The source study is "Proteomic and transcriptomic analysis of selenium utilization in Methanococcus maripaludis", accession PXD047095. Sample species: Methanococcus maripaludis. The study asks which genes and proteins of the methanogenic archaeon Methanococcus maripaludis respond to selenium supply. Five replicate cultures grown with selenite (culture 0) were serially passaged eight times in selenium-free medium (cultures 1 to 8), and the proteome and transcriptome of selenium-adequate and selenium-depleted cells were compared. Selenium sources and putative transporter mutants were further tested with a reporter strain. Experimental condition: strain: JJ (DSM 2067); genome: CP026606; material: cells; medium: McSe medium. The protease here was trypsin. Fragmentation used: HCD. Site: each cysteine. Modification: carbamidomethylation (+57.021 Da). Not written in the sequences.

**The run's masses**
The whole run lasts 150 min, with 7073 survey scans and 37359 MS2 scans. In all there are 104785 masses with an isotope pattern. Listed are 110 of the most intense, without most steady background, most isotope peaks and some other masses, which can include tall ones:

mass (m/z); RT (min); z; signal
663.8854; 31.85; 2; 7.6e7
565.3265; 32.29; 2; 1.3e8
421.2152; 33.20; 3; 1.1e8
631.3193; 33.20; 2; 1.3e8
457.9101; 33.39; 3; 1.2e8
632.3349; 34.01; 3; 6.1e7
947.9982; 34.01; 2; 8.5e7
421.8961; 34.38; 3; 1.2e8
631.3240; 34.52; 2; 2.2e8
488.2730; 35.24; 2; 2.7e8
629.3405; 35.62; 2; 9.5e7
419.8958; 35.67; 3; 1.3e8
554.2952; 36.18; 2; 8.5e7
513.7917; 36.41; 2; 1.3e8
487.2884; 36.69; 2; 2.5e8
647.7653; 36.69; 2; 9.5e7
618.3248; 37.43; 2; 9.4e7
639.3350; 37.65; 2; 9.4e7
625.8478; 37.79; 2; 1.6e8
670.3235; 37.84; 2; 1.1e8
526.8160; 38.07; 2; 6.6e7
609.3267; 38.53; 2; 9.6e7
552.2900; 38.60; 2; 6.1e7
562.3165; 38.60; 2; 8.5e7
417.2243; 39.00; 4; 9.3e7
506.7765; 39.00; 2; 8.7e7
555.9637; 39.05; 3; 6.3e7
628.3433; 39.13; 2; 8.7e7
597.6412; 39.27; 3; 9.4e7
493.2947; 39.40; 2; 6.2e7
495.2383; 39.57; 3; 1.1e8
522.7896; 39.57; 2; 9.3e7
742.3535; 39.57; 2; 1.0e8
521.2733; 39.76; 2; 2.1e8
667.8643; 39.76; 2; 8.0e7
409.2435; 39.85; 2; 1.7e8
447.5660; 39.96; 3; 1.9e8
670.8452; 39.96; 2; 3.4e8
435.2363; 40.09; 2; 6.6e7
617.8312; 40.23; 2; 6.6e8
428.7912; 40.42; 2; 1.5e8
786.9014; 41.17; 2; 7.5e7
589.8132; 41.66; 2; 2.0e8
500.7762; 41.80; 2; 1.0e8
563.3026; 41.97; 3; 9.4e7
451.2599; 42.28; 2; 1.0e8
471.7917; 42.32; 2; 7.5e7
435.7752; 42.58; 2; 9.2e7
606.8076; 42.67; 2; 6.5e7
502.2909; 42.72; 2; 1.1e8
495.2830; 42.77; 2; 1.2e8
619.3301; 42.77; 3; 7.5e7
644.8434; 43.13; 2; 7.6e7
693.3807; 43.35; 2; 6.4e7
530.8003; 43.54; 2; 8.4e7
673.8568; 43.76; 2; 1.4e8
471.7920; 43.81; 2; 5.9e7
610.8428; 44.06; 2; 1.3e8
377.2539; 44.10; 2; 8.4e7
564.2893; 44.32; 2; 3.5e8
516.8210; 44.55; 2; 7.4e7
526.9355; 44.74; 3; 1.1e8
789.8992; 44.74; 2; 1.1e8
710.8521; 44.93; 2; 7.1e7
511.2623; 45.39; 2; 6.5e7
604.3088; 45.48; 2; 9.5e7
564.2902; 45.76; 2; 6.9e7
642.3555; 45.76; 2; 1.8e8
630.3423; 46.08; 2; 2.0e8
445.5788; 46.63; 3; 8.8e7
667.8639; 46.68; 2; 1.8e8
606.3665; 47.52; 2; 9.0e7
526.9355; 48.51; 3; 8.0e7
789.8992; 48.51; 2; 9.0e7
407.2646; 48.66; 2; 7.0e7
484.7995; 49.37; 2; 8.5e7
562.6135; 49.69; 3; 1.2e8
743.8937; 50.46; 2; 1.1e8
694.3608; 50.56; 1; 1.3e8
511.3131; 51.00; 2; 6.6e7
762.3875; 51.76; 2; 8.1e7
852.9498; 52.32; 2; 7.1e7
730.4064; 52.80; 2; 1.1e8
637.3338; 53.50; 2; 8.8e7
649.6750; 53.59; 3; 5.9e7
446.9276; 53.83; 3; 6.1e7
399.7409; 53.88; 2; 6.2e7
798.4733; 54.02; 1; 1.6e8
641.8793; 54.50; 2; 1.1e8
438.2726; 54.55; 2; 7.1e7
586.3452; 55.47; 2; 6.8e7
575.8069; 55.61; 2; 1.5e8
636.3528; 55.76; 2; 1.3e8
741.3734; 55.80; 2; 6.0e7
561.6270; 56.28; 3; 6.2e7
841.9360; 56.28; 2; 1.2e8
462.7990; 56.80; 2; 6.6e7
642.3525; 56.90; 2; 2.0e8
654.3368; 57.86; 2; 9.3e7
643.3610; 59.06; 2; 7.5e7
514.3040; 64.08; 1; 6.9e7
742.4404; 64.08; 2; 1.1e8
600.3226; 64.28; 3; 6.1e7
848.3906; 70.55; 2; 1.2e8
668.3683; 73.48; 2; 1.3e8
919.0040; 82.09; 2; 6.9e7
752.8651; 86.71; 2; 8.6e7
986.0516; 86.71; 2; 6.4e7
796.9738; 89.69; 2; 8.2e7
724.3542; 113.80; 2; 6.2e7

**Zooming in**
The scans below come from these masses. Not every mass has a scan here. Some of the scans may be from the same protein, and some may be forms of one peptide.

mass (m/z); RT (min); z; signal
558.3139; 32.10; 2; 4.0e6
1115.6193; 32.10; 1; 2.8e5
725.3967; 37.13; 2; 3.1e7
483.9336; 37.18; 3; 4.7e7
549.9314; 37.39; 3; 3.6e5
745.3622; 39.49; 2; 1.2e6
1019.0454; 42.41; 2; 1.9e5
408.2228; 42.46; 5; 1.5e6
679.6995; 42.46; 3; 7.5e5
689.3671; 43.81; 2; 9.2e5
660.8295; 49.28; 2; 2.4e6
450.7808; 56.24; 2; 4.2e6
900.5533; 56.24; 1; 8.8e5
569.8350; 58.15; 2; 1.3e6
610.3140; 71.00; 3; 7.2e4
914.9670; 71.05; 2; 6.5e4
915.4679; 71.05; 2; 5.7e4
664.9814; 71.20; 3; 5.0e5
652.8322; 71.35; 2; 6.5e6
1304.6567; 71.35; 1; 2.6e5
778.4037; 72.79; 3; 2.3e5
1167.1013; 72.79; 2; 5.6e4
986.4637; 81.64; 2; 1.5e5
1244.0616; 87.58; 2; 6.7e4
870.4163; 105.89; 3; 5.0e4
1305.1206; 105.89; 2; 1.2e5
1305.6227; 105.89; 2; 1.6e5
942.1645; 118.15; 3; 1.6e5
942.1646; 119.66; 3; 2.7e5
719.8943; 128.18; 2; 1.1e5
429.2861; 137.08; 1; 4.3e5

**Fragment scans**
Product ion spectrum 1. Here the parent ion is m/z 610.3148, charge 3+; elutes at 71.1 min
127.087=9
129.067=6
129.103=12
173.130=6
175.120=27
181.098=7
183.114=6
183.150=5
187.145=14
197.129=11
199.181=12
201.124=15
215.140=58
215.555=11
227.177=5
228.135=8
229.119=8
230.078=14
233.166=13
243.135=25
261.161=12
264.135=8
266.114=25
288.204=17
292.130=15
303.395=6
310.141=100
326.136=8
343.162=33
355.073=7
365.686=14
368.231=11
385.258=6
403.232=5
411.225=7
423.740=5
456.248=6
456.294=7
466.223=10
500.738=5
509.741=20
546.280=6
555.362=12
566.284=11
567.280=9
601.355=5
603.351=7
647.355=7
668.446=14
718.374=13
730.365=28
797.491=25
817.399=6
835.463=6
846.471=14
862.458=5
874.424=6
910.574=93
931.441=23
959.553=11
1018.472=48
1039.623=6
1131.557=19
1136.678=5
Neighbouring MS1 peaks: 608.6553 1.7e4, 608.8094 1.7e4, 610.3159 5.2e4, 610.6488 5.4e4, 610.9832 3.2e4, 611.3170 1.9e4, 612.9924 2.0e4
Possible sequences:
* EILNDILSGGSPSHYAR (confidence 99%)
Protein: DNA primase large subunit PriL (priL, A0A7J9PUD4)
Identified fragments: y1+ at 175.120, y4+ at 546.280, y6+ at 730.365, y6++ at 365.686, y7+ at 817.399, y8+ at 874.424, y9+ at 931.441, y9++ at 466.223, y10+ at 1018.472, y10++ at 509.741, y11+ at 1131.557, y11++ at 566.284, b2+ at 243.135, y10-H2O++ at 500.738, b5-H2O+ at 567.280, a2+ at 215.140, int. LND at 343.162, int. ILND at 456.248

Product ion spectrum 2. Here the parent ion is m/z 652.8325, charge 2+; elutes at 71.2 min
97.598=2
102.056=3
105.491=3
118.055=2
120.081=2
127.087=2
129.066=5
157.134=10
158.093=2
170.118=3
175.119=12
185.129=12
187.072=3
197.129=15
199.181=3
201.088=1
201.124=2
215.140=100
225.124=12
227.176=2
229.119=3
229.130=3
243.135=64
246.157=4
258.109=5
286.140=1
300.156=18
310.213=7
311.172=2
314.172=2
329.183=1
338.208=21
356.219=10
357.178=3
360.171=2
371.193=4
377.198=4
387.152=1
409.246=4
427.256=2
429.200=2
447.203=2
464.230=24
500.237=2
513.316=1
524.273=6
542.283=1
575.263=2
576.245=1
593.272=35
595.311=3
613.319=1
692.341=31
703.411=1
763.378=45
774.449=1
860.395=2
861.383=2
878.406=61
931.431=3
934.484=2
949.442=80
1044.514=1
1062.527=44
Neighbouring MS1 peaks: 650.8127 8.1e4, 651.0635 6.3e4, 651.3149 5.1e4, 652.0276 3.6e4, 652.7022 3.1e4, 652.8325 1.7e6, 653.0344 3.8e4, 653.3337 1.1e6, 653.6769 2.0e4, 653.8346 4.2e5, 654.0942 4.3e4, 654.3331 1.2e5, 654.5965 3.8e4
Possible sequences:
* EIIADAVESMAR (confidence 99%)
Protein: Dihydroxy-acid dehydratase (ilvD, Q6M0F3)
Identified fragments: y1+ at 175.119, y2+ at 246.157, y3+ at 377.198, y4+ at 464.230, y5+ at 593.272, y6+ at 692.341, y7+ at 763.378, y8+ at 878.406, y9+ at 949.442, y10+ at 1062.527, b2+ at 243.135, b3+ at 356.219, b4+ at 427.256, b5+ at 542.283, b6+ at 613.319, y1-NH3+ at 158.093, y2-NH3+ at 229.130, y3-NH3+ at 360.171, y4-NH3+ at 447.203, y5-H2O+ at 575.263, y5-NH3+ at 576.245, y8-H2O+ at 860.395, y8-NH3+ at 861.383, y9-H2O+ at 931.431, y10-H2O+ at 1044.514, b2-H2O+ at 225.124, b3-H2O+ at 338.208, b4-H2O+ at 409.246, b5-H2O+ at 524.273, b6-H2O+ at 595.311, a1+ at 102.056, a2+ at 215.140, int. IA-CO at 157.134, int. IA at 185.129, int. AD at 187.072, int. II-CO at 199.181, int. VE-CO at 201.124, int. II at 227.176, int. VE at 229.119, int. ADA at 258.109, int. DAV at 286.140, int. IAD at 300.156, int. ADAV at 357.178, int. IADA at 371.193

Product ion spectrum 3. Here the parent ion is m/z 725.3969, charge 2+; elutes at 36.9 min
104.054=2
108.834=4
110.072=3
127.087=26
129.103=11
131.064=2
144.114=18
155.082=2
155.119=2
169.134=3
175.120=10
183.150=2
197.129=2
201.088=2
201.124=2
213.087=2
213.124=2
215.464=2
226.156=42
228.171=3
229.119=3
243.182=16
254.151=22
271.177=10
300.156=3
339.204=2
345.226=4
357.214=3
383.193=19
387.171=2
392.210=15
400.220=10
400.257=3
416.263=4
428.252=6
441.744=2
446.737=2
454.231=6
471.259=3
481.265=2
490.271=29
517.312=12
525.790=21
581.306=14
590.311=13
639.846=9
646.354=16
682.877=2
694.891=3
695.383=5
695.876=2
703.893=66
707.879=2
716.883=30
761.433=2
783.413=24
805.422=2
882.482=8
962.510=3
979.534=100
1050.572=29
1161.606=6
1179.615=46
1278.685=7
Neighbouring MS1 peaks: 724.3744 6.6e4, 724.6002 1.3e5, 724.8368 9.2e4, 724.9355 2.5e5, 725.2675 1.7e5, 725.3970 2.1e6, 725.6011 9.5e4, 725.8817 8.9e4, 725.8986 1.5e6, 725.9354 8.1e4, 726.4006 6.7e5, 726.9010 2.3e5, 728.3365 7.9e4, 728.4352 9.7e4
Possible sequences:
* K(carb)VEAPVHETAGLR (confidence 85%)
Protein: Dihydroxy-acid dehydratase (ilvD, Q6M0F3)
Identified fragments: y1+ at 175.120, y3+ at 345.226, y4+ at 416.263, y5+ at 517.312, y6+ at 646.354, y7+ at 783.413, y7++ at 392.210, y8+ at 882.482, y8++ at 441.744, y9+ at 979.534, y9++ at 490.271, y10+ at 1050.572, y10++ at 525.790, y11+ at 1179.615, y11++ at 590.311, y12+ at 1278.685, y12++ at 639.846, b2+ at 271.177, b3+ at 400.220, b4+ at 471.259, y9-NH3+ at 962.510, y9-H2O++ at 481.265, y11-H2O+ at 1161.606, y11-H2O++ at 581.306, b2-NH3+ at 254.151, b3-NH3+ at 383.193, b4-NH3+ at 454.231, a1+ at 144.114, a2+ at 243.182, parent-NH3++ at 716.883, int. PV-CO at 169.134, int. PV at 197.129, int. EA at 201.088, int. VE-CO at 201.124, int. VE at 229.119, int. VEA at 300.156, H immonium at 110.072

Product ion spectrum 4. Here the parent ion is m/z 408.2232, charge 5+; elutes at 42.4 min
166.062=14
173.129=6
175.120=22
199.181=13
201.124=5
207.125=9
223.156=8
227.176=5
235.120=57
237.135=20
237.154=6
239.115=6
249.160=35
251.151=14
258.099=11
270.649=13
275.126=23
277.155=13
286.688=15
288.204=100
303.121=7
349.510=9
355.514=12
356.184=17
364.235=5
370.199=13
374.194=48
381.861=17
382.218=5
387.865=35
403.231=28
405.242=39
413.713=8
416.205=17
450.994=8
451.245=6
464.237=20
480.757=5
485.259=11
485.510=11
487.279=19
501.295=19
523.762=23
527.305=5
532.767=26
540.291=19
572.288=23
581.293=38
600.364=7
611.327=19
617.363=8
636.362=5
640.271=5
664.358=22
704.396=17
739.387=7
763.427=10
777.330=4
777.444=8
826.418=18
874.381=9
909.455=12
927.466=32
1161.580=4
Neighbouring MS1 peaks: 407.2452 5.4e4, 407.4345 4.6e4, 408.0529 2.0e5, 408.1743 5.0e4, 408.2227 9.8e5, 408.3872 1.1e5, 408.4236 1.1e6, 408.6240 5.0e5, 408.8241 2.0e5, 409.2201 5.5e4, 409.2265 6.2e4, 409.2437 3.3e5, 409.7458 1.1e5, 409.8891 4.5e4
Possible sequences:
* VHHLIYLPHTSQAHDLR (confidence 99%)
Protein: Uncharacterized protein (TIGR00375 family) (HNP94_001819, A0A2L1CAP4)
Identified fragments: y1+ at 175.120, y2+ at 288.204, y3+ at 403.231, y4+ at 540.291, y4++ at 270.649, y5+ at 611.327, y6+ at 739.387, y6++ at 370.199, y7+ at 826.418, y7++ at 413.713, y8+ at 927.466, y8++ at 464.237, y9++ at 532.767, y9+++ at 355.514, y10+ at 1161.580, y10++ at 581.293, y10+++ at 387.865, b2+ at 237.135, b3+ at 374.194, b4+ at 487.279, b5+ at 600.364, b6+ at 763.427, b6++ at 382.218, y8-H2O+ at 909.455, y9-H2O++ at 523.762, y10-H2O++ at 572.288, b3-H2O+ at 356.184, int. LI-CO at 199.181, int. PH-CO at 207.125, int. HL-CO at 223.156, int. LI at 227.176, int. PH at 235.120, int. HT at 239.115, int. IY-CO at 249.160, int. HL at 251.151, int. HH at 275.126, int. IY at 277.155, int. HLI at 364.235, int. HHLI at 501.295

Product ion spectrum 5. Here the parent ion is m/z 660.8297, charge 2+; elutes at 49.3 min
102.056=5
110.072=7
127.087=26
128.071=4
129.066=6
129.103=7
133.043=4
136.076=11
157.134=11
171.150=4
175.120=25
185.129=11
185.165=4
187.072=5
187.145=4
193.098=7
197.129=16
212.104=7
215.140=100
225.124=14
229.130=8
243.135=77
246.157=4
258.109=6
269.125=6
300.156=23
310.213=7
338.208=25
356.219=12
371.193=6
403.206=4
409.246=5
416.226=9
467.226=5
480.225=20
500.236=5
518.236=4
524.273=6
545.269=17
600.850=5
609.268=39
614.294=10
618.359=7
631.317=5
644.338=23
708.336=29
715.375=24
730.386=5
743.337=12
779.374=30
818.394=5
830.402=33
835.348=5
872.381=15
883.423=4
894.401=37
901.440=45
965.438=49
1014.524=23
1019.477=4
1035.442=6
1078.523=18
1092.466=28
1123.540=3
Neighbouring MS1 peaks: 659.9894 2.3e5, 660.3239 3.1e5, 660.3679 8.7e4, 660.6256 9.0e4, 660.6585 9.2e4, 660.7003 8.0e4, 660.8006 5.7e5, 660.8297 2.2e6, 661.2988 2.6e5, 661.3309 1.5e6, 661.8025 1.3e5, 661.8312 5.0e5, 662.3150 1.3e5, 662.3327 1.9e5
Relative to scan 2, this peptide measures about 15.99 Da heavier. The peaks in common include that scan's b2+, b3+, y1+ and y2+. Moved by the same mass: scan 2's y4+ to 480.225, y5+ to 609.268, y6+ to 708.336, y7+ to 779.374, y8+ to 894.401.
Possible sequences:
* EIIADAVESM(ox)AR (confidence 99%)
Protein: Dihydroxy-acid dehydratase (ilvD, Q6M0F3)
Identified fragments: y1+ at 175.120, y2+ at 246.157, y4+ at 480.225, y5+ at 609.268, y6+ at 708.336, y7+ at 779.374, y8+ at 894.401, y9+ at 965.438, y10+ at 1078.523, b2+ at 243.135, b3+ at 356.219, y2-NH3+ at 229.130, y4-CH4SO+ at 416.226, y5-CH4SO+ at 545.269, y6-CH4SO+ at 644.338, y7-CH4SO+ at 715.375, y8-CH4SO+ at 830.402, y9-CH4SO+ at 901.440, y10-CH4SO+ at 1014.524, b2-H2O+ at 225.124, b3-H2O+ at 338.208, b4-H2O+ at 409.246, b5-H2O+ at 524.273, a1+ at 102.056, a2+ at 215.140, int. IA-CO at 157.134, int. IA at 185.129, int. AD at 187.072, int. ADA at 258.109, int. IAD at 300.156, int. IADA at 371.193

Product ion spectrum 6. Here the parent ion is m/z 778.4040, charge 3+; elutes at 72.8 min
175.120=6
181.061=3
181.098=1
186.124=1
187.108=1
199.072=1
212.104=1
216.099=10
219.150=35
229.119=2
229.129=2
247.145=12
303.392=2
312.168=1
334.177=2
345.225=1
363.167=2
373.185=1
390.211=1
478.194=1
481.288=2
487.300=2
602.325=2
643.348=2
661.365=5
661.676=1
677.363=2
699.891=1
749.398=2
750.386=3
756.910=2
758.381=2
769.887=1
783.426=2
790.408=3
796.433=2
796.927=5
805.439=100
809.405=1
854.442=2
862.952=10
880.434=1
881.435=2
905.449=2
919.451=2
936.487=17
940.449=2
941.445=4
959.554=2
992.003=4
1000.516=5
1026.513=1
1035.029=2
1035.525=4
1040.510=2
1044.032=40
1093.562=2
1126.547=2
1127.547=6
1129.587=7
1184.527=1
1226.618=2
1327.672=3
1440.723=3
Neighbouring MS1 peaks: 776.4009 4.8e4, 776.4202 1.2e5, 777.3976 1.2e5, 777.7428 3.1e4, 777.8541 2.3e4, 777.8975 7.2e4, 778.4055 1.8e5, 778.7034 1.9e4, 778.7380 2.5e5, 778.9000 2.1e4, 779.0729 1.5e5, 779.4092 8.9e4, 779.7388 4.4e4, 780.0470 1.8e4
Possible sequences:
* FVSQFDPNLRPIEEGTITNR (confidence 99%)
Protein: DNA primase large subunit PriL (priL, A0A7J9PUD4)
Identified fragments: y1+ at 175.120, y3+ at 390.211, y6+ at 661.365, y7+ at 790.408, y8+ at 919.451, y10+ at 1129.587, y11++ at 643.348, y12++ at 699.891, y13++ at 756.910, y14++ at 805.439, y15++ at 862.952, y16++ at 936.487, y17++ at 1000.516, y18++ at 1044.032, y19++ at 1093.562, b2+ at 247.145, b3+ at 334.177, y3-NH3+ at 373.185, y14-H2O++ at 796.433, y14-NH3++ at 796.927, y15-NH3++ at 854.442, y17-NH3++ at 992.003, y18-H2O++ at 1035.029, y18-NH3++ at 1035.525, a2+ at 219.150, int. VS at 187.108, int. PN at 212.104, int. SQ at 216.099, int. SQF at 363.167, int. SQFD at 478.194, int. PNLR at 481.288

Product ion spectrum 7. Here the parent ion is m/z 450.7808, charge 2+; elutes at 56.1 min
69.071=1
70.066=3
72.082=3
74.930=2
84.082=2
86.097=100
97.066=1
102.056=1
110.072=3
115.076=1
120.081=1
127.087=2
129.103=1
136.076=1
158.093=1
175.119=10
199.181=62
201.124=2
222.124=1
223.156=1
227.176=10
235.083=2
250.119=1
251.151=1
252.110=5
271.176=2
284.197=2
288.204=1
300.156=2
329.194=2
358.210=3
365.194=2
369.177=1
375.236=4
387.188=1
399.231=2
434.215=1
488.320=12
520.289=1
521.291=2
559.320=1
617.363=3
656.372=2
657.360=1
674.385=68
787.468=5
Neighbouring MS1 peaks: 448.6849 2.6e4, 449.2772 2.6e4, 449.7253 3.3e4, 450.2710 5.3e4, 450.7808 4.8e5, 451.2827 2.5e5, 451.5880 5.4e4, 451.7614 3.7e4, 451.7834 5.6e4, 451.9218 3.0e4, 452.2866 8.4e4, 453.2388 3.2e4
Possible sequences:
* LIGEISLR (confidence 99%)
Protein: CBS domain-containing protein (HNP85_000562, A0A7J9NNN2)
Identified fragments: y1+ at 175.119, y2+ at 288.204, y3+ at 375.236, y4+ at 488.320, y5+ at 617.363, y6+ at 674.385, y7+ at 787.468, b2+ at 227.176, b3+ at 284.197, y1-NH3+ at 158.093, y2-NH3+ at 271.176, y3-NH3+ at 358.210, y6-H2O+ at 656.372, y6-NH3+ at 657.360, a2+ at 199.181, int. IS at 201.124, int. IGE at 300.156, int. GEIS at 387.188, L/I immonium at 86.097, E immonium at 102.056

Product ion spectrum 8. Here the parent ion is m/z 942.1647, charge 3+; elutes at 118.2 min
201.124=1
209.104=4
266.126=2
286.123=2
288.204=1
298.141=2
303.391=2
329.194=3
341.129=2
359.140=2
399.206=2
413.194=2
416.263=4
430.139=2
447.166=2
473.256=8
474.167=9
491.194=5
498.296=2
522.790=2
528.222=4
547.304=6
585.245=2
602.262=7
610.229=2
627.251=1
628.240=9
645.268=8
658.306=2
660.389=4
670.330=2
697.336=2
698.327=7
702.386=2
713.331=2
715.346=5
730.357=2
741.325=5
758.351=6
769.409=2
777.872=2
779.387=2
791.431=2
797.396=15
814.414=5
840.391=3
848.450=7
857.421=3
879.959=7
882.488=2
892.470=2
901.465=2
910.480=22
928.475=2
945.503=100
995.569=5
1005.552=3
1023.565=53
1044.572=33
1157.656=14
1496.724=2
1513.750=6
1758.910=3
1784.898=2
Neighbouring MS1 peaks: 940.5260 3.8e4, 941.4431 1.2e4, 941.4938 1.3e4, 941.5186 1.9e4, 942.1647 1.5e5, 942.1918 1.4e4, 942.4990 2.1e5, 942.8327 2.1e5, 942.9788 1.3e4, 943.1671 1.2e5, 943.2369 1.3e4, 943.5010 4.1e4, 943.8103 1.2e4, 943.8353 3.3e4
Possible sequences:
* AHGFDGLVLIPTCDK(carb)IVPGMIMGALR (confidence 45%)
* AHGFDGLVLIPTCDK(carb)IVPGMIMGAIR (confidence 45%)
Mass alone cannot separate the I and L versions.
Protein: Dihydroxy-acid dehydratase (ilvD, Q6M0F3)
Identified fragments, taking the likeliest candidate: y2+ at 288.204, y4+ at 416.263, y5+ at 547.304, y6+ at 660.389, y7+ at 791.431, y8+ at 848.450, y9+ at 945.503, y9++ at 473.256, y10+ at 1044.572, y10++ at 522.790, y11+ at 1157.656, y16++ at 901.465, b2+ at 209.104, b3+ at 266.126, b4+ at 413.194, b5+ at 528.222, b6+ at 585.245, b7+ at 698.327, b8+ at 797.396, b8++ at 399.206, b9+ at 910.480, b10+ at 1023.565, b14+ at 1496.724, y9-NH3+ at 928.475, y16-NH3+ at 1784.898, b8-H2O+ at 779.387, b9-H2O+ at 892.470, b10-H2O+ at 1005.552, a7+ at 670.330, a9+ at 882.488, a10+ at 995.569, int. PGM at 286.123, int. PTC-H2O at 341.129, int. PTC at 359.140, int. CDK(carb) at 447.166, int. PTCD at 474.167, int. PTCDK(carb) at 645.268, int. PTCDK(carb)I at 758.351

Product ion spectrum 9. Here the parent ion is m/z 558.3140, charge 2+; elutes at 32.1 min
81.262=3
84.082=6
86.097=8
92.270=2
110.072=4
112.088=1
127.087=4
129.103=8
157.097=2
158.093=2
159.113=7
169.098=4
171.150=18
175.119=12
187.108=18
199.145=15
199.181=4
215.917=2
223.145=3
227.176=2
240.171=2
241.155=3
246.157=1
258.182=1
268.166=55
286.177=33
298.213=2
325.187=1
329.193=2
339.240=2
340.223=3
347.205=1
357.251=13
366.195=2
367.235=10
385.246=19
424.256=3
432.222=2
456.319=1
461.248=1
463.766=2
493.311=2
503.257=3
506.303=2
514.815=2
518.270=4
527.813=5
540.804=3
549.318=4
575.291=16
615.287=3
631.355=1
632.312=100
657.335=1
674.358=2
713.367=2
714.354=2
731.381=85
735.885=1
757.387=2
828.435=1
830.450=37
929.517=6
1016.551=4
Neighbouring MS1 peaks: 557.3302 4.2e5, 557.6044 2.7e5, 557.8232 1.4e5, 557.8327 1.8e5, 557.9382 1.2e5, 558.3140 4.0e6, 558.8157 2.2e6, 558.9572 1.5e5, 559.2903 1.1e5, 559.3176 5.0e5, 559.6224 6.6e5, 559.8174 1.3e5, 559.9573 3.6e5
Possible sequences:
* VSVVVGGGNTAR (confidence 99%)
Protein: Uridylate kinase (pyrH, Q6M086)
Identified fragments: y1+ at 175.119, y2+ at 246.157, y3+ at 347.205, y4+ at 461.248, y5+ at 518.270, y6+ at 575.291, y7+ at 632.312, y8+ at 731.381, y8++ at 366.195, y9+ at 830.450, y10+ at 929.517, y11+ at 1016.551, b2+ at 187.108, b3+ at 286.177, b4+ at 385.246, y1-NH3+ at 158.093, y3-H2O+ at 329.193, y7-NH3+ at 615.287, y8-H2O+ at 713.367, y8-NH3+ at 714.354, b2-H2O+ at 169.098, b3-H2O+ at 268.166, b4-H2O+ at 367.235, a2+ at 159.113, a3+ at 258.182, a4+ at 357.251, int. VG-CO at 129.103, int. VG at 157.097, int. VV-CO at 171.150, int. VV at 199.145, int. VVV at 298.213, R-NH3 immonium at 112.088

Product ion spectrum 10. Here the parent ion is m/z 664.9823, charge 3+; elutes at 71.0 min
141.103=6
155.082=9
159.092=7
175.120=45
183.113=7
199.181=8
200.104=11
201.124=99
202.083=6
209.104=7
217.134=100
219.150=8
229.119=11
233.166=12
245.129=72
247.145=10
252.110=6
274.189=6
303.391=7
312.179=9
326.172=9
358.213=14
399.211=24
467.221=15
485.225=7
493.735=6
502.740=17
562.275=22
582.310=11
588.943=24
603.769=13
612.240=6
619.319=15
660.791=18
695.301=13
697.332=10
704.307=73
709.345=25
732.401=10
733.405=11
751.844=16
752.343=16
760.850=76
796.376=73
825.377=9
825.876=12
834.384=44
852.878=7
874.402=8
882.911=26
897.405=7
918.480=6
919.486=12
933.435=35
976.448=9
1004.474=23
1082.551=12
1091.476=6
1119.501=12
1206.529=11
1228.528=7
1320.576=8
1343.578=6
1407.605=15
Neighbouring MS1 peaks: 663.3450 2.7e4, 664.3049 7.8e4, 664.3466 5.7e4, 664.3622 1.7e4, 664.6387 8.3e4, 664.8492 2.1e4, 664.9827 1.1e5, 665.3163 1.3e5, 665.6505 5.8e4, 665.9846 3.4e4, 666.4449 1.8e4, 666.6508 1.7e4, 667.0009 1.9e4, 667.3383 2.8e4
Possible sequences:
* DLPFLSNSDAHSFYSHR (confidence 99%)
Protein: Uncharacterized protein (TIGR00375 family) (HNP94_001819, A0A2L1CAP4)
Identified fragments: y1+ at 175.120, y2+ at 312.179, y3+ at 399.211, y4+ at 562.275, y5+ at 709.345, y6+ at 796.376, y7+ at 933.435, y7++ at 467.221, y8+ at 1004.474, y8++ at 502.740, y9+ at 1119.501, y10+ at 1206.529, y10++ at 603.769, y11+ at 1320.576, y11++ at 660.791, y12+ at 1407.605, y12++ at 704.307, y13++ at 760.850, y14++ at 834.384, y15++ at 882.911, y15+++ at 588.943, b2+ at 229.119, b3+ at 326.172, y8-H2O++ at 493.735, y12-H2O++ at 695.301, y13-H2O++ at 751.844, y13-NH3++ at 752.343, y14-H2O++ at 825.377, y14-NH3++ at 825.876, y15-NH3++ at 874.402, a2+ at 201.124, int. SN at 202.083, int. AH at 209.104, int. PF-CO at 217.134, int. PF at 245.129, int. LPF at 358.213

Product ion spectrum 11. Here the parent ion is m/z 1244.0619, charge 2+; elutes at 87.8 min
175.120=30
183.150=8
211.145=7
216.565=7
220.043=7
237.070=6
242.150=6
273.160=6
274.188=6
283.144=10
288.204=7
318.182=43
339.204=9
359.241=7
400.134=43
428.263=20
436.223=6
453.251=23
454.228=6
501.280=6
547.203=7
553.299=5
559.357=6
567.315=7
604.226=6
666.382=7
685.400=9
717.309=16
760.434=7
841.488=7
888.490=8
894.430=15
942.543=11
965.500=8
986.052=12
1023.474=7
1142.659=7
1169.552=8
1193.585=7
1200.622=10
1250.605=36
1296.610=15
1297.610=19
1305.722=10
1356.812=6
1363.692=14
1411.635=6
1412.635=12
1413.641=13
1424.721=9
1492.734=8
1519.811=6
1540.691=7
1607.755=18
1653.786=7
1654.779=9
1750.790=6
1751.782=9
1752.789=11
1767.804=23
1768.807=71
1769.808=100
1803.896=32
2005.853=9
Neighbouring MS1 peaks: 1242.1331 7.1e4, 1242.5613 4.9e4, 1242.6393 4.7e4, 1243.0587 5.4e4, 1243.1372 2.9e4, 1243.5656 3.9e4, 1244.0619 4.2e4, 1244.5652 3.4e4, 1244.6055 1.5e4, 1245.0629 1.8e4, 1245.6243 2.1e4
Possible sequences:
* EFNQM(ox)DVDELGGLETNFEEVR (confidence 90%)
Protein: Uncharacterized protein (TIGR00375 family) (HNP94_001819, A0A2L1CAP4)
Identified fragments: y1+ at 175.120, y2+ at 274.188, y7+ at 894.430, y8+ at 1023.474, y10+ at 1193.585, y11+ at 1250.605, y12+ at 1363.692, y13+ at 1492.734, y14+ at 1607.755

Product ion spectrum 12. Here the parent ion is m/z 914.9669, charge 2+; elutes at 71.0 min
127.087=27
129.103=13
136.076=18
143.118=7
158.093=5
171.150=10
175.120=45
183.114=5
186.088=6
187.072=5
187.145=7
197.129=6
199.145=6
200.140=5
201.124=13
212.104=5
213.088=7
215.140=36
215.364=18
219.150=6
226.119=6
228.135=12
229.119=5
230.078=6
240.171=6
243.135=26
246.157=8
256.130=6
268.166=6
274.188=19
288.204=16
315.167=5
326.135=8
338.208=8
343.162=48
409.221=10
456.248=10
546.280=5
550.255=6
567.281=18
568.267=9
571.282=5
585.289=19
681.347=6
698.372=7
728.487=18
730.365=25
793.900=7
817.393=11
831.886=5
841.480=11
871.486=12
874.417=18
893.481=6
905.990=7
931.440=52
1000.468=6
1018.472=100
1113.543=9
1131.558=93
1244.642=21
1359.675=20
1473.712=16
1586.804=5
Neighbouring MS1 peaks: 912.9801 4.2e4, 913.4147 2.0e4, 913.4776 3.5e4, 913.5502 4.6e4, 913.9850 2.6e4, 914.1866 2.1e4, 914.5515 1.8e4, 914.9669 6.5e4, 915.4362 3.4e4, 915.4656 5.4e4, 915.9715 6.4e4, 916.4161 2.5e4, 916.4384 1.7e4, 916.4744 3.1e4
The same neutral mass as scan 1, in a different charge state and at about the same time. Shared peaks include that scan's y1+, y4+, y6+, y7+, y8+, y9+, y10+ and y11+.
Possible sequences:
* EILNDILSGGSPSHYAR (confidence 99%)
Protein: DNA primase large subunit PriL (priL, A0A7J9PUD4)
Identified fragments: y1+ at 175.120, y2+ at 246.157, y3+ at 409.221, y4+ at 546.280, y6+ at 730.365, y7+ at 817.393, y8+ at 874.417, y9+ at 931.440, y10+ at 1018.472, y11+ at 1131.558, y12+ at 1244.642, y13+ at 1359.675, y14+ at 1473.712, y15+ at 1586.804, y15++ at 793.900, b2+ at 243.135, b5+ at 585.289, b6+ at 698.372, y1-NH3+ at 158.093, y10-H2O+ at 1000.468, y11-H2O+ at 1113.543, b3-H2O+ at 338.208, b5-H2O+ at 567.281, b5-NH3+ at 568.267, b6-NH3+ at 681.347, a2+ at 215.140, int. LS-H2O at 183.114, int. LN-CO at 200.140, int. LS at 201.124, int. LN at 228.135, int. DI at 229.119, int. ND at 230.078, int. LSGG at 315.167, int. LND at 343.162, int. ILND at 456.248, Y immonium at 136.076

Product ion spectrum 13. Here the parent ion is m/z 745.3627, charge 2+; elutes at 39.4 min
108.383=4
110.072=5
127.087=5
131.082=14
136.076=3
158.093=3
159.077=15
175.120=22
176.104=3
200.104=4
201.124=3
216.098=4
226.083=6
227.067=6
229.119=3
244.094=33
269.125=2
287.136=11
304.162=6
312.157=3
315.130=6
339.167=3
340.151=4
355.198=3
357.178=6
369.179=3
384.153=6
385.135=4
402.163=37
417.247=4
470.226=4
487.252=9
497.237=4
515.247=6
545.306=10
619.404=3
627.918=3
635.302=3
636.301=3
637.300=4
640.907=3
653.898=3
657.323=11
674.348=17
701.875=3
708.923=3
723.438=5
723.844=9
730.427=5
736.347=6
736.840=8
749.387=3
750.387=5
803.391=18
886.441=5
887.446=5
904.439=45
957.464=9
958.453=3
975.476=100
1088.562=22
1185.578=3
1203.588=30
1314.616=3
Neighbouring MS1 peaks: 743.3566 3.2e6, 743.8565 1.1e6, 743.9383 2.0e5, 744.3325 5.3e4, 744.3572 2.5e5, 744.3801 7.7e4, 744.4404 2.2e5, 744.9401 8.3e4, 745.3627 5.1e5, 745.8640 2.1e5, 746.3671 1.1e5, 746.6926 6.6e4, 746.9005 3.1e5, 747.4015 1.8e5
Possible sequences:
* SAQDIATEEQIER (confidence 99%)
Protein: DNA primase large subunit PriL (priL, A0A7J9PUD4)
Identified fragments: y1+ at 175.120, y2+ at 304.162, y3+ at 417.247, y4+ at 545.306, y5+ at 674.348, y6+ at 803.391, y7+ at 904.439, y8+ at 975.476, y9+ at 1088.562, y10+ at 1203.588, b2+ at 159.077, b3+ at 287.136, b4+ at 402.163, b5+ at 515.247, y1-NH3+ at 158.093, y5-NH3+ at 657.323, y8-H2O+ at 957.464, y8-NH3+ at 958.453, y10-H2O+ at 1185.578, y11-NH3+ at 1314.616, b3-H2O+ at 269.125, b4-H2O+ at 384.153, b4-NH3+ at 385.135, b5-H2O+ at 497.237, a2+ at 131.082, a5+ at 487.252, int. AQ at 200.104, int. DI-CO at 201.124, int. QD-CO at 216.098, int. DI at 229.119, int. QD at 244.094, int. AQD at 315.130, int. QDI at 357.178

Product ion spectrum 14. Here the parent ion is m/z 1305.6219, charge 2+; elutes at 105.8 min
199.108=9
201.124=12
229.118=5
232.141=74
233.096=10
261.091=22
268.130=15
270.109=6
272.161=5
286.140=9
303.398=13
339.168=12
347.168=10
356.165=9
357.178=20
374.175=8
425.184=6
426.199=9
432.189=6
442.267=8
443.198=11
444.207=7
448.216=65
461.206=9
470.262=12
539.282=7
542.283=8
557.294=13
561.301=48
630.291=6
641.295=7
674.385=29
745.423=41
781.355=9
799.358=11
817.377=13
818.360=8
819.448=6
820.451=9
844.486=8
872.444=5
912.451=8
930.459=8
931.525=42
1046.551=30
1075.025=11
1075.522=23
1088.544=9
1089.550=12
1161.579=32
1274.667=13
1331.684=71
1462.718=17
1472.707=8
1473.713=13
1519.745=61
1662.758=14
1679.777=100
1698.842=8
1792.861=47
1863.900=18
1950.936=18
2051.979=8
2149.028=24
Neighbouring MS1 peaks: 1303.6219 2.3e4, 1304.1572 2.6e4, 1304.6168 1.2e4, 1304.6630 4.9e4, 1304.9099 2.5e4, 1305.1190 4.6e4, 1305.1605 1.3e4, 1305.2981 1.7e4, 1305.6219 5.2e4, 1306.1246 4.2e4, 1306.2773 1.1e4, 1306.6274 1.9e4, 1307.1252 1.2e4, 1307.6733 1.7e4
Possible sequences:
* EMLSPTSAICGMGLDDSVALITDGR isolated at M+1 (confidence 99%)
Protein: Dihydroxy-acid dehydratase (ilvD, Q6M0F3)
Identified fragments: y2+ at 232.141, y3+ at 347.168, y4+ at 448.216, y5+ at 561.301, y6+ at 674.385, y7+ at 745.423, y8+ at 844.486, y9+ at 931.525, y10+ at 1046.551, y11+ at 1161.579, y12+ at 1274.667, y13+ at 1331.684, y14+ at 1462.718, y15+ at 1519.745, y16+ at 1679.777, y17+ at 1792.861, y18+ at 1863.900, y19+ at 1950.936, y20+ at 2051.979, y21+ at 2149.028, y21++ at 1075.025, b2+ at 261.091, b3+ at 374.175, b4+ at 461.206, b8+ at 817.377, b9+ at 930.459, y16-NH3+ at 1662.758, b3-H2O+ at 356.165, b4-H2O+ at 443.198, b6-H2O+ at 641.295, b9-H2O+ at 912.451, a2+ at 233.096, int. PT at 199.108, int. LS at 201.124, int. LD at 229.118, int. SPT-H2O at 268.130, int. SAI at 272.161, int. SPT at 286.140, int. PTSA at 357.178, int. SAIC at 432.189, int. PTSAI at 470.262, int. PTSAIC at 630.291, y21++ 13C at 1075.522

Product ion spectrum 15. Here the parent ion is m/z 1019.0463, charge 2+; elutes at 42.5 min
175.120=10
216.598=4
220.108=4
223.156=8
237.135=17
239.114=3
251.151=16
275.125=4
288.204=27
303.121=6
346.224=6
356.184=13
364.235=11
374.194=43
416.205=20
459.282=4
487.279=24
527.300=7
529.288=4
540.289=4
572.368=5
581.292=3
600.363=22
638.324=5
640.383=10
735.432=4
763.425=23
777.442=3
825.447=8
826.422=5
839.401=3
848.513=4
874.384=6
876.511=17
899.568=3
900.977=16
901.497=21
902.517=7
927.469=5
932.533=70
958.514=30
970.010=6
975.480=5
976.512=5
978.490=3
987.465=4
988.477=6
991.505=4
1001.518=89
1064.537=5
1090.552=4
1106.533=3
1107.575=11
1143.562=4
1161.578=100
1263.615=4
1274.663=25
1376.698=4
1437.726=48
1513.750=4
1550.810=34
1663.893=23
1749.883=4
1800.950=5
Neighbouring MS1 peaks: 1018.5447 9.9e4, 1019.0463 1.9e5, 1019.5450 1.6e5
Same neutral mass as scan 4, at another charge and at about the same time. Recurring here: that scan's b6+, y1+, y2+, y4+, y7+, y8+, y10+ and y10++.
Possible sequences:
* VHHLIYLPHTSQAHDLR (confidence 99%)
Protein: Uncharacterized protein (TIGR00375 family) (HNP94_001819, A0A2L1CAP4)
Identified fragments: y1+ at 175.120, y2+ at 288.204, y4+ at 540.289, y7+ at 826.422, y8+ at 927.469, y10+ at 1161.578, y10++ at 581.292, y11+ at 1274.663, y12+ at 1437.726, y13+ at 1550.810, y14+ at 1663.893, y15+ at 1800.950, y15++ at 900.977, b2+ at 237.135, b3+ at 374.194, b4+ at 487.279, b5+ at 600.363, b6+ at 763.425, b7+ at 876.511, b15+ at 1749.883, y10-H2O+ at 1143.562, b3-H2O+ at 356.184, a4+ at 459.282, a5+ at 572.368, a6+ at 735.432, a7+ at 848.513, int. HL-CO at 223.156, int. HT at 239.114, int. HL at 251.151, int. HH at 275.125, int. HLI at 364.235, int. HLIY at 527.300

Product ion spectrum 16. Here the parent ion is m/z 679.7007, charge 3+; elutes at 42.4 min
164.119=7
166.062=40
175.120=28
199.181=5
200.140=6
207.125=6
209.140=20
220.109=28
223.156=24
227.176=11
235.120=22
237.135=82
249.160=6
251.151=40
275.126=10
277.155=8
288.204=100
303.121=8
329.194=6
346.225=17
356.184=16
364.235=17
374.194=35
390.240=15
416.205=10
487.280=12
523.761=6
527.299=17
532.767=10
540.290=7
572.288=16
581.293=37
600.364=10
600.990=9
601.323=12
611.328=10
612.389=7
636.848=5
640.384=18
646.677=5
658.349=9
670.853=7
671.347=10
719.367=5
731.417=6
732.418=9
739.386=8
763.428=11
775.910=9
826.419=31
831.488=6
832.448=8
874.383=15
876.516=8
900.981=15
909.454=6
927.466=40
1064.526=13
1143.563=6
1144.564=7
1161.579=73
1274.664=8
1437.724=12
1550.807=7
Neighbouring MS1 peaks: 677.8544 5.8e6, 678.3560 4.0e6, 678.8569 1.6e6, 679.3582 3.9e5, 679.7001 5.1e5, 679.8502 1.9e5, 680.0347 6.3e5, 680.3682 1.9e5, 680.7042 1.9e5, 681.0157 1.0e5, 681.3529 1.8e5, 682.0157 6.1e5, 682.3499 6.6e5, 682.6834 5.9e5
Same neutral mass as scan 4, in a different charge state and at about the same time. The peaks in common include that scan's y4+, y5+, y6+, y7+, y8+, y9++, y10+ and y10++.
Possible sequences:
* VHHLIYLPHTSQAHDLR (confidence 99%)
Protein: Uncharacterized protein (TIGR00375 family) (HNP94_001819, A0A2L1CAP4)
Identified fragments: y1+ at 175.120, y2+ at 288.204, y4+ at 540.290, y5+ at 611.328, y6+ at 739.386, y7+ at 826.419, y8+ at 927.466, y9+ at 1064.526, y9++ at 532.767, y10+ at 1161.579, y10++ at 581.293, y11+ at 1274.664, y12+ at 1437.724, y12++ at 719.367, y13+ at 1550.807, y13++ at 775.910, y14++ at 832.448, y15++ at 900.981, y15+++ at 600.990, y16+++ at 646.677, b2+ at 237.135, b3+ at 374.194, b4+ at 487.280, b5+ at 600.364, b6+ at 763.428, b7+ at 876.516, y8-H2O+ at 909.454, y9-H2O++ at 523.761, y10-H2O+ at 1143.563, y10-H2O++ at 572.288, b3-H2O+ at 356.184, a2+ at 209.140, int. LI-CO at 199.181, int. PH-CO at 207.125, int. HL-CO at 223.156, int. LI at 227.176, int. PH at 235.120, int. IY-CO at 249.160, int. HL at 251.151, int. HH at 275.126, int. IY at 277.155, int. HLI at 364.235, int. LIY at 390.240, int. HLIY at 527.299, y15+++ 13C at 601.323, y10-H2O+ 13C at 1144.564

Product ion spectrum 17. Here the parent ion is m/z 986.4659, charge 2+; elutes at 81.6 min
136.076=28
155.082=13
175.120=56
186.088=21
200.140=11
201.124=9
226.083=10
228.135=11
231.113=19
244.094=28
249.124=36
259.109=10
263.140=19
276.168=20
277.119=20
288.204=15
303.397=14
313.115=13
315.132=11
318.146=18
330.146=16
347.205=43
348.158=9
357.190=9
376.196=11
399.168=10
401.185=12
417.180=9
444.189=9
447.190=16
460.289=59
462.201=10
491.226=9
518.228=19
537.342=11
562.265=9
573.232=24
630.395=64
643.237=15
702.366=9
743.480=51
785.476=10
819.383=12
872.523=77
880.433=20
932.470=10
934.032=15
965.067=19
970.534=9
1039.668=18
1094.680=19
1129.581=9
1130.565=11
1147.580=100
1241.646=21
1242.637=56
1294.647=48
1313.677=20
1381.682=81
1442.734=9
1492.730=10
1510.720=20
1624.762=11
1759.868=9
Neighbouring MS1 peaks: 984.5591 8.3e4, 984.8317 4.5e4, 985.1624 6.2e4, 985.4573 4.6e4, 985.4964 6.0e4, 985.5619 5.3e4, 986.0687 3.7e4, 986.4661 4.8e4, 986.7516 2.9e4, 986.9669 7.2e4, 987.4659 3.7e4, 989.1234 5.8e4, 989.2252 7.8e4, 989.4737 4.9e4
Possible sequences:
* EFANESFCDEIGILATR (confidence 99%)
Protein: Uridylate kinase (pyrH, Q6M086)
Identified fragments: y1+ at 175.120, y2+ at 276.168, y3+ at 347.205, y4+ at 460.289, y6+ at 630.395, y7+ at 743.480, y8+ at 872.523, y10+ at 1147.580, y11+ at 1294.647, y12+ at 1381.682, y13+ at 1510.720, y14+ at 1624.762, b2+ at 277.119, b3+ at 348.158, b4+ at 462.201, y10-H2O+ at 1129.581, y10-NH3+ at 1130.565, b2-H2O+ at 259.109, b3-H2O+ at 330.146, b4-H2O+ at 444.189, b5-H2O+ at 573.232, a2+ at 249.124, int. AN at 186.088, int. NE-H2O at 226.083, int. NE at 244.094, int. ANE at 315.132

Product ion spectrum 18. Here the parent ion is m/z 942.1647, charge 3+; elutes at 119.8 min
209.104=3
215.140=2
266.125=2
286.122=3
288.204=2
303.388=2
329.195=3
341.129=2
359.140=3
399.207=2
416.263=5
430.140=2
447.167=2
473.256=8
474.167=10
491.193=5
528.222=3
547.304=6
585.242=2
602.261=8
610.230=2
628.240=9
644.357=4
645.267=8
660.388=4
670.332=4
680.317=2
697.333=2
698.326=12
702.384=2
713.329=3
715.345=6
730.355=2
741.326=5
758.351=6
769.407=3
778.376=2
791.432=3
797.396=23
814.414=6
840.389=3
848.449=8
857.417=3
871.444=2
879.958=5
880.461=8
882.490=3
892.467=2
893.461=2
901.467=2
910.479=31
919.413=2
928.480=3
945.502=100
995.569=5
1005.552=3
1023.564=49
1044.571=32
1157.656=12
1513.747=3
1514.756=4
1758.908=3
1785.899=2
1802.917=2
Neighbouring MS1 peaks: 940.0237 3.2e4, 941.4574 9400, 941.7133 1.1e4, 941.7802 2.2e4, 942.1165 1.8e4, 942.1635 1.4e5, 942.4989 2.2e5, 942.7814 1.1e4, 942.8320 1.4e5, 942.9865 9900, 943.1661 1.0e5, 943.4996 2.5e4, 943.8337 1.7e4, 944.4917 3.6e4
Possible sequences:
* AHGFDGLVLIPTCDK(carb)IVPGMIMGALR (confidence 45%)
* AHGFDGLVLIPTCDK(carb)IVPGMIMGAIR (confidence 45%)
Mass alone cannot separate the I and L versions.
Protein: Dihydroxy-acid dehydratase (ilvD, Q6M0F3)
Identified fragments, taking the likeliest candidate: y2+ at 288.204, y4+ at 416.263, y5+ at 547.304, y6+ at 660.388, y7+ at 791.432, y8+ at 848.449, y9+ at 945.502, y9++ at 473.256, y10+ at 1044.571, y11+ at 1157.656, y16++ at 901.467, b2+ at 209.104, b3+ at 266.125, b5+ at 528.222, b6+ at 585.242, b7+ at 698.326, b8+ at 797.396, b9+ at 910.479, b10+ at 1023.564, y9-NH3+ at 928.480, b7-H2O+ at 680.317, b9-H2O+ at 892.467, b10-H2O+ at 1005.552, a7+ at 670.332, a9+ at 882.490, a10+ at 995.569, int. PGM at 286.122, int. PTC-H2O at 341.129, int. PTC at 359.140, int. PGMI at 399.207, int. CDK(carb) at 447.167, int. PTCD at 474.167, int. PTCDK(carb) at 645.267, int. PTCDK(carb)I at 758.351

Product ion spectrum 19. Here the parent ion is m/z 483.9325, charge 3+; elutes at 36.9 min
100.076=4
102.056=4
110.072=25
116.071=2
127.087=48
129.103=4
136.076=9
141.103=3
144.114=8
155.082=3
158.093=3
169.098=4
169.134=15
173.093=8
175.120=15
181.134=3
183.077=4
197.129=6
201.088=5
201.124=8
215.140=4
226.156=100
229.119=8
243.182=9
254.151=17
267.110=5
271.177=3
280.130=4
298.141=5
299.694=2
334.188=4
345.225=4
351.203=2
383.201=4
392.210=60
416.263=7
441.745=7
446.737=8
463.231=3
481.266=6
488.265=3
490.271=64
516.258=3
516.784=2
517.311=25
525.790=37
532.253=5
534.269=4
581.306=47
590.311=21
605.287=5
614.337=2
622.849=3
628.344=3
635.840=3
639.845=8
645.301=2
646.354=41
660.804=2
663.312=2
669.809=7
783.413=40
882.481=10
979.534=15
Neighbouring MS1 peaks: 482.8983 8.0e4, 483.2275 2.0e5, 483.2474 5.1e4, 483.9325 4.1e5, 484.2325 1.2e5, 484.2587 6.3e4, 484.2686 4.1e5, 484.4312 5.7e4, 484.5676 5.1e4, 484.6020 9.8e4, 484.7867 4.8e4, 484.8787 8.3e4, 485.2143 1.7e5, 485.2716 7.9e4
The same neutral mass as scan 3, in a different charge state and at about the same time. Recurring here: that scan's y7++, y8+, y8++, y9+, y9++, y10++, y11++ and y12++.
Possible sequences:
* K(carb)VEAPVHETAGLR (confidence 90%)
Protein: Dihydroxy-acid dehydratase (ilvD, Q6M0F3)
Identified fragments: y1+ at 175.120, y3+ at 345.225, y4+ at 416.263, y5+ at 517.311, y6+ at 646.354, y7+ at 783.413, y7++ at 392.210, y8+ at 882.481, y8++ at 441.745, y9+ at 979.534, y9++ at 490.271, y10++ at 525.790, y11++ at 590.311, y12++ at 639.845, b2+ at 271.177, y1-NH3+ at 158.093, y6-H2O+ at 628.344, y7-H2O++ at 383.201, y9-H2O++ at 481.266, y10-H2O++ at 516.784, y11-H2O++ at 581.306, b2-NH3+ at 254.151, b2-H2O++ at 127.087, a1+ at 144.114, a2+ at 243.182, int. AP-CO at 141.103, int. TA-H2O at 155.082, int. AP at 169.098, int. PV-CO at 169.134, int. TA at 173.093, int. EA-H2O at 183.077, int. PV at 197.129, int. EA at 201.088, int. VE-CO at 201.124, int. VE at 229.119, int. HE at 267.110, int. EAP-H2O at 280.130, int. EAP at 298.141, int. PVH at 334.188, int. PVHE at 463.231, E immonium at 102.056, H immonium at 110.072

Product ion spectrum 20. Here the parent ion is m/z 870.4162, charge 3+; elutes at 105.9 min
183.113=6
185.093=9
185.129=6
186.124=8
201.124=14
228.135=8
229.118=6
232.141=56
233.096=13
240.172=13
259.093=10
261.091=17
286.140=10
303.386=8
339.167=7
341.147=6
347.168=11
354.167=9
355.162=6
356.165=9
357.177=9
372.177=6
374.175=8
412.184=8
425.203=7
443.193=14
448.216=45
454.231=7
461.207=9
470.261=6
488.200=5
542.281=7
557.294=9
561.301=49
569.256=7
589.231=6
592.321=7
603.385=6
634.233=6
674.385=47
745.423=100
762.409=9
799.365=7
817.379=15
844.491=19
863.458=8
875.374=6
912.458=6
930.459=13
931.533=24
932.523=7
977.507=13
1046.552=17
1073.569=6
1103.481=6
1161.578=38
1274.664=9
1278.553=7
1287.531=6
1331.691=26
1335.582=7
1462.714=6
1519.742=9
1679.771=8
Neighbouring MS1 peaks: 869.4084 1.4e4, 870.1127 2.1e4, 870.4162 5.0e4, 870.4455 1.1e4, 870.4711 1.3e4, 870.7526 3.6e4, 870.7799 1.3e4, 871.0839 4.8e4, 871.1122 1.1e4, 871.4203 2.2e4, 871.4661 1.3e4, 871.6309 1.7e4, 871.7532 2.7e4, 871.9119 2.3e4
Possible sequences:
* EMLSPTSAICGMGLDDSVALITDGR (confidence 99%)
Protein: Dihydroxy-acid dehydratase (ilvD, Q6M0F3)
Identified fragments: y2+ at 232.141, y3+ at 347.168, y4+ at 448.216, y5+ at 561.301, y6+ at 674.385, y7+ at 745.423, y8+ at 844.491, y10+ at 1046.552, y11+ at 1161.578, y12+ at 1274.664, y13+ at 1331.691, y14+ at 1462.714, y15+ at 1519.742, y16+ at 1679.771, b2+ at 261.091, b3+ at 374.175, b4+ at 461.207, b8+ at 817.379, b9+ at 930.459, b12+ at 1278.553, b13+ at 1335.582, b3-H2O+ at 356.165, b4-H2O+ at 443.193, b8-H2O+ at 799.365, b9-H2O+ at 912.458, a2+ at 233.096, int. LS-H2O at 183.113, int. SP at 185.093, int. AI at 185.129, int. LS at 201.124, int. LD at 229.118, int. SPT at 286.140, int. PTSA at 357.177, int. PTSAI at 470.261

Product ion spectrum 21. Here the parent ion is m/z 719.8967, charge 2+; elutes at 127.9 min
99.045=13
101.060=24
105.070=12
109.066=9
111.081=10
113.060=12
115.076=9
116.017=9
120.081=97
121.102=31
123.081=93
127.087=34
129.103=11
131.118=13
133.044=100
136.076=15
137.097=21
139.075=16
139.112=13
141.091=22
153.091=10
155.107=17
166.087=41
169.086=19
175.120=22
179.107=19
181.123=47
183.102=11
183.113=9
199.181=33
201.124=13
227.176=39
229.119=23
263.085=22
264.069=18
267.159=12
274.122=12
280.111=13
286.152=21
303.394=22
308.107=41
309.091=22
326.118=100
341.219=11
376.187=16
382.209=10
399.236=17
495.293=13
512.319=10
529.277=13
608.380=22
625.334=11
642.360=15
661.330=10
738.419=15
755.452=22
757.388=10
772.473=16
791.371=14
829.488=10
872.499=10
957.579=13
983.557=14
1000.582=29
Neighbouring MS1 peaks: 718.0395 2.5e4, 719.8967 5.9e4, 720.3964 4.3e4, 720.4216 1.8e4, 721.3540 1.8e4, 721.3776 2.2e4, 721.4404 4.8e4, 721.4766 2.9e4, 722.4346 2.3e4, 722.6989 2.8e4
Possible sequences:
* ILINK(carb)FLDLCF (confidence 90%)
Protein: CBS domain-containing protein (HNP85_000562, A0A7J9NNN2)
Identified fragments: y1+ at 166.087, y2+ at 326.118, b2+ at 227.176, b6+ at 772.473, b8+ at 1000.582, y2-H2O+ at 308.107, b5-NH3+ at 608.380, b6-NH3+ at 755.452, b8-NH3+ at 983.557, a2+ at 199.181, int. LIN at 341.219, int. FLD at 376.187, int. INK(carb) at 399.236, int. LINK(carb) at 512.319, F immonium at 120.081, C(cam) immonium at 133.044

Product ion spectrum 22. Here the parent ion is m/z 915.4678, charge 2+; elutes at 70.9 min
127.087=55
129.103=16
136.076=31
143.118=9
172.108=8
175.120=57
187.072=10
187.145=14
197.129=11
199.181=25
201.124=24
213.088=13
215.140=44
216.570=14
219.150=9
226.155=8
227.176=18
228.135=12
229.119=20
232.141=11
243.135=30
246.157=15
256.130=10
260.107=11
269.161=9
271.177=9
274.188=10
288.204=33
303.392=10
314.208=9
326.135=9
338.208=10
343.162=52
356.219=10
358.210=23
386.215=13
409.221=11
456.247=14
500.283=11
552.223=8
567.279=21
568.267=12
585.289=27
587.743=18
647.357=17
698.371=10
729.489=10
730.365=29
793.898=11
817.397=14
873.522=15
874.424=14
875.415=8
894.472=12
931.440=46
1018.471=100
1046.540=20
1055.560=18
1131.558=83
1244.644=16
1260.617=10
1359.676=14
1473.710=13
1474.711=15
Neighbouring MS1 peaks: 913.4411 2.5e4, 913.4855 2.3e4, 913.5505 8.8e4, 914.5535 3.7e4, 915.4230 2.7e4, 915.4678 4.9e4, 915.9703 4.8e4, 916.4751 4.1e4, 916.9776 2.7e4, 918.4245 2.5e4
Possible sequences:
* EILNDILSGGSPSHYAR isolated at M+1 (confidence 99%)
Protein: DNA primase large subunit PriL (priL, A0A7J9PUD4)
Identified fragments: y1+ at 175.120, y2+ at 246.157, y3+ at 409.221, y6+ at 730.365, y7+ at 817.397, y8+ at 874.424, y9+ at 931.440, y10+ at 1018.471, y11+ at 1131.558, y12+ at 1244.644, y13+ at 1359.676, y14+ at 1473.710, y15++ at 793.898, b2+ at 243.135, b3+ at 356.219, b5+ at 585.289, b6+ at 698.371, b3-H2O+ at 338.208, b5-H2O+ at 567.279, b5-NH3+ at 568.267, a2+ at 215.140, int. IL-CO at 199.181, int. LS at 201.124, int. IL at 227.176, int. LN at 228.135, int. DI at 229.119, int. ILS at 314.208, int. LND at 343.162, int. ILND at 456.247, Y immonium at 136.076, y14+ 13C at 1474.711

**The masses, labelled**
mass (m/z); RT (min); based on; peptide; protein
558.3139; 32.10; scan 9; VSVVVGGGNTAR; pyrH
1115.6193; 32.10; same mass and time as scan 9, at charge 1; VSVVVGGGNTAR; pyrH
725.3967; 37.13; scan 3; K(carb)VEAPVHETAGLR; ilvD
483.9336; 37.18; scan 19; K(carb)VEAPVHETAGLR; ilvD
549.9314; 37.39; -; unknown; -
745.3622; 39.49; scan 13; SAQDIATEEQIER; priL
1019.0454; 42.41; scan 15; VHHLIYLPHTSQAHDLR; Uncharacterized protein (TIGR00375 family) (A0A2L1CAP4)
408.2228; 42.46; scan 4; VHHLIYLPHTSQAHDLR; Uncharacterized protein (TIGR00375 family) (A0A2L1CAP4)
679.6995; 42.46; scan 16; VHHLIYLPHTSQAHDLR; Uncharacterized protein (TIGR00375 family) (A0A2L1CAP4)
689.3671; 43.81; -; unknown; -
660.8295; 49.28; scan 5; EIIADAVESM(ox)AR; ilvD
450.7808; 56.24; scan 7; LIGEISLR; CBS domain-containing protein (A0A7J9NNN2)
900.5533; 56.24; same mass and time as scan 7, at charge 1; LIGEISLR; CBS domain-containing protein (A0A7J9NNN2)
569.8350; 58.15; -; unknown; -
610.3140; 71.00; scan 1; EILNDILSGGSPSHYAR; priL
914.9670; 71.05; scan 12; EILNDILSGGSPSHYAR; priL
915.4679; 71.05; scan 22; EILNDILSGGSPSHYAR isolated at M+1; priL
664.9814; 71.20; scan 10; DLPFLSNSDAHSFYSHR; Uncharacterized protein (TIGR00375 family) (A0A2L1CAP4)
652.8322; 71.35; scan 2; EIIADAVESMAR; ilvD
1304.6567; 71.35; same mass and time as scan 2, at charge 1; EIIADAVESMAR; ilvD
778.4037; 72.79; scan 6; FVSQFDPNLRPIEEGTITNR; priL
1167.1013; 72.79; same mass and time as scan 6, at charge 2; FVSQFDPNLRPIEEGTITNR; priL
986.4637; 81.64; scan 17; EFANESFCDEIGILATR; pyrH
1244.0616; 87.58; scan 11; EFNQM(ox)DVDELGGLETNFEEVR; Uncharacterized protein (TIGR00375 family) (A0A2L1CAP4)
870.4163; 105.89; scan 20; EMLSPTSAICGMGLDDSVALITDGR; ilvD
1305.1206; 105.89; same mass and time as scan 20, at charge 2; EMLSPTSAICGMGLDDSVALITDGR; ilvD
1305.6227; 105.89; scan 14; EMLSPTSAICGMGLDDSVALITDGR isolated at M+1; ilvD
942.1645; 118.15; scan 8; AHGFDGLVLIPTCDK(carb)IVPGMIMGALR (I or L uncertain); ilvD
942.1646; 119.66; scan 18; AHGFDGLVLIPTCDK(carb)IVPGMIMGALR (I or L uncertain); ilvD
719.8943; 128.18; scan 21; ILINK(carb)FLDLCF; CBS domain-containing protein (A0A7J9NNN2)
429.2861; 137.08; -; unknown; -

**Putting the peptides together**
- Scans 1, 6, 12, 13 and 22: 3 peptides of DNA primase large subunit PriL (priL, A0A7J9PUD4). These scans cover residues 234-250 and 258-290 of its 377 residues.
- Scans 2, 3, 5, 8, 14, 18, 19 and 20: 4 peptides of Dihydroxy-acid dehydratase (ilvD, Q6M0F3). These scans cover residues 95-132, 360-372 and 440-464 of its 550 residues.
- Scans 4, 10, 11, 15 and 16: 3 peptides of Uncharacterized protein (TIGR00375 family) (HNP94_001819, A0A2L1CAP4). These scans cover residues 72-88, 173-189 and 193-213 of its 393 residues.
- Scans 7 and 21: 2 peptides of CBS domain-containing protein (HNP85_000562, A0A7J9NNN2). These scans cover residues 140-158 of its 158 residues.
- Scans 9 and 17: 2 peptides of Uridylate kinase (pyrH, Q6M086). These scans cover residues 40-51 and 59-75 of its 225 residues.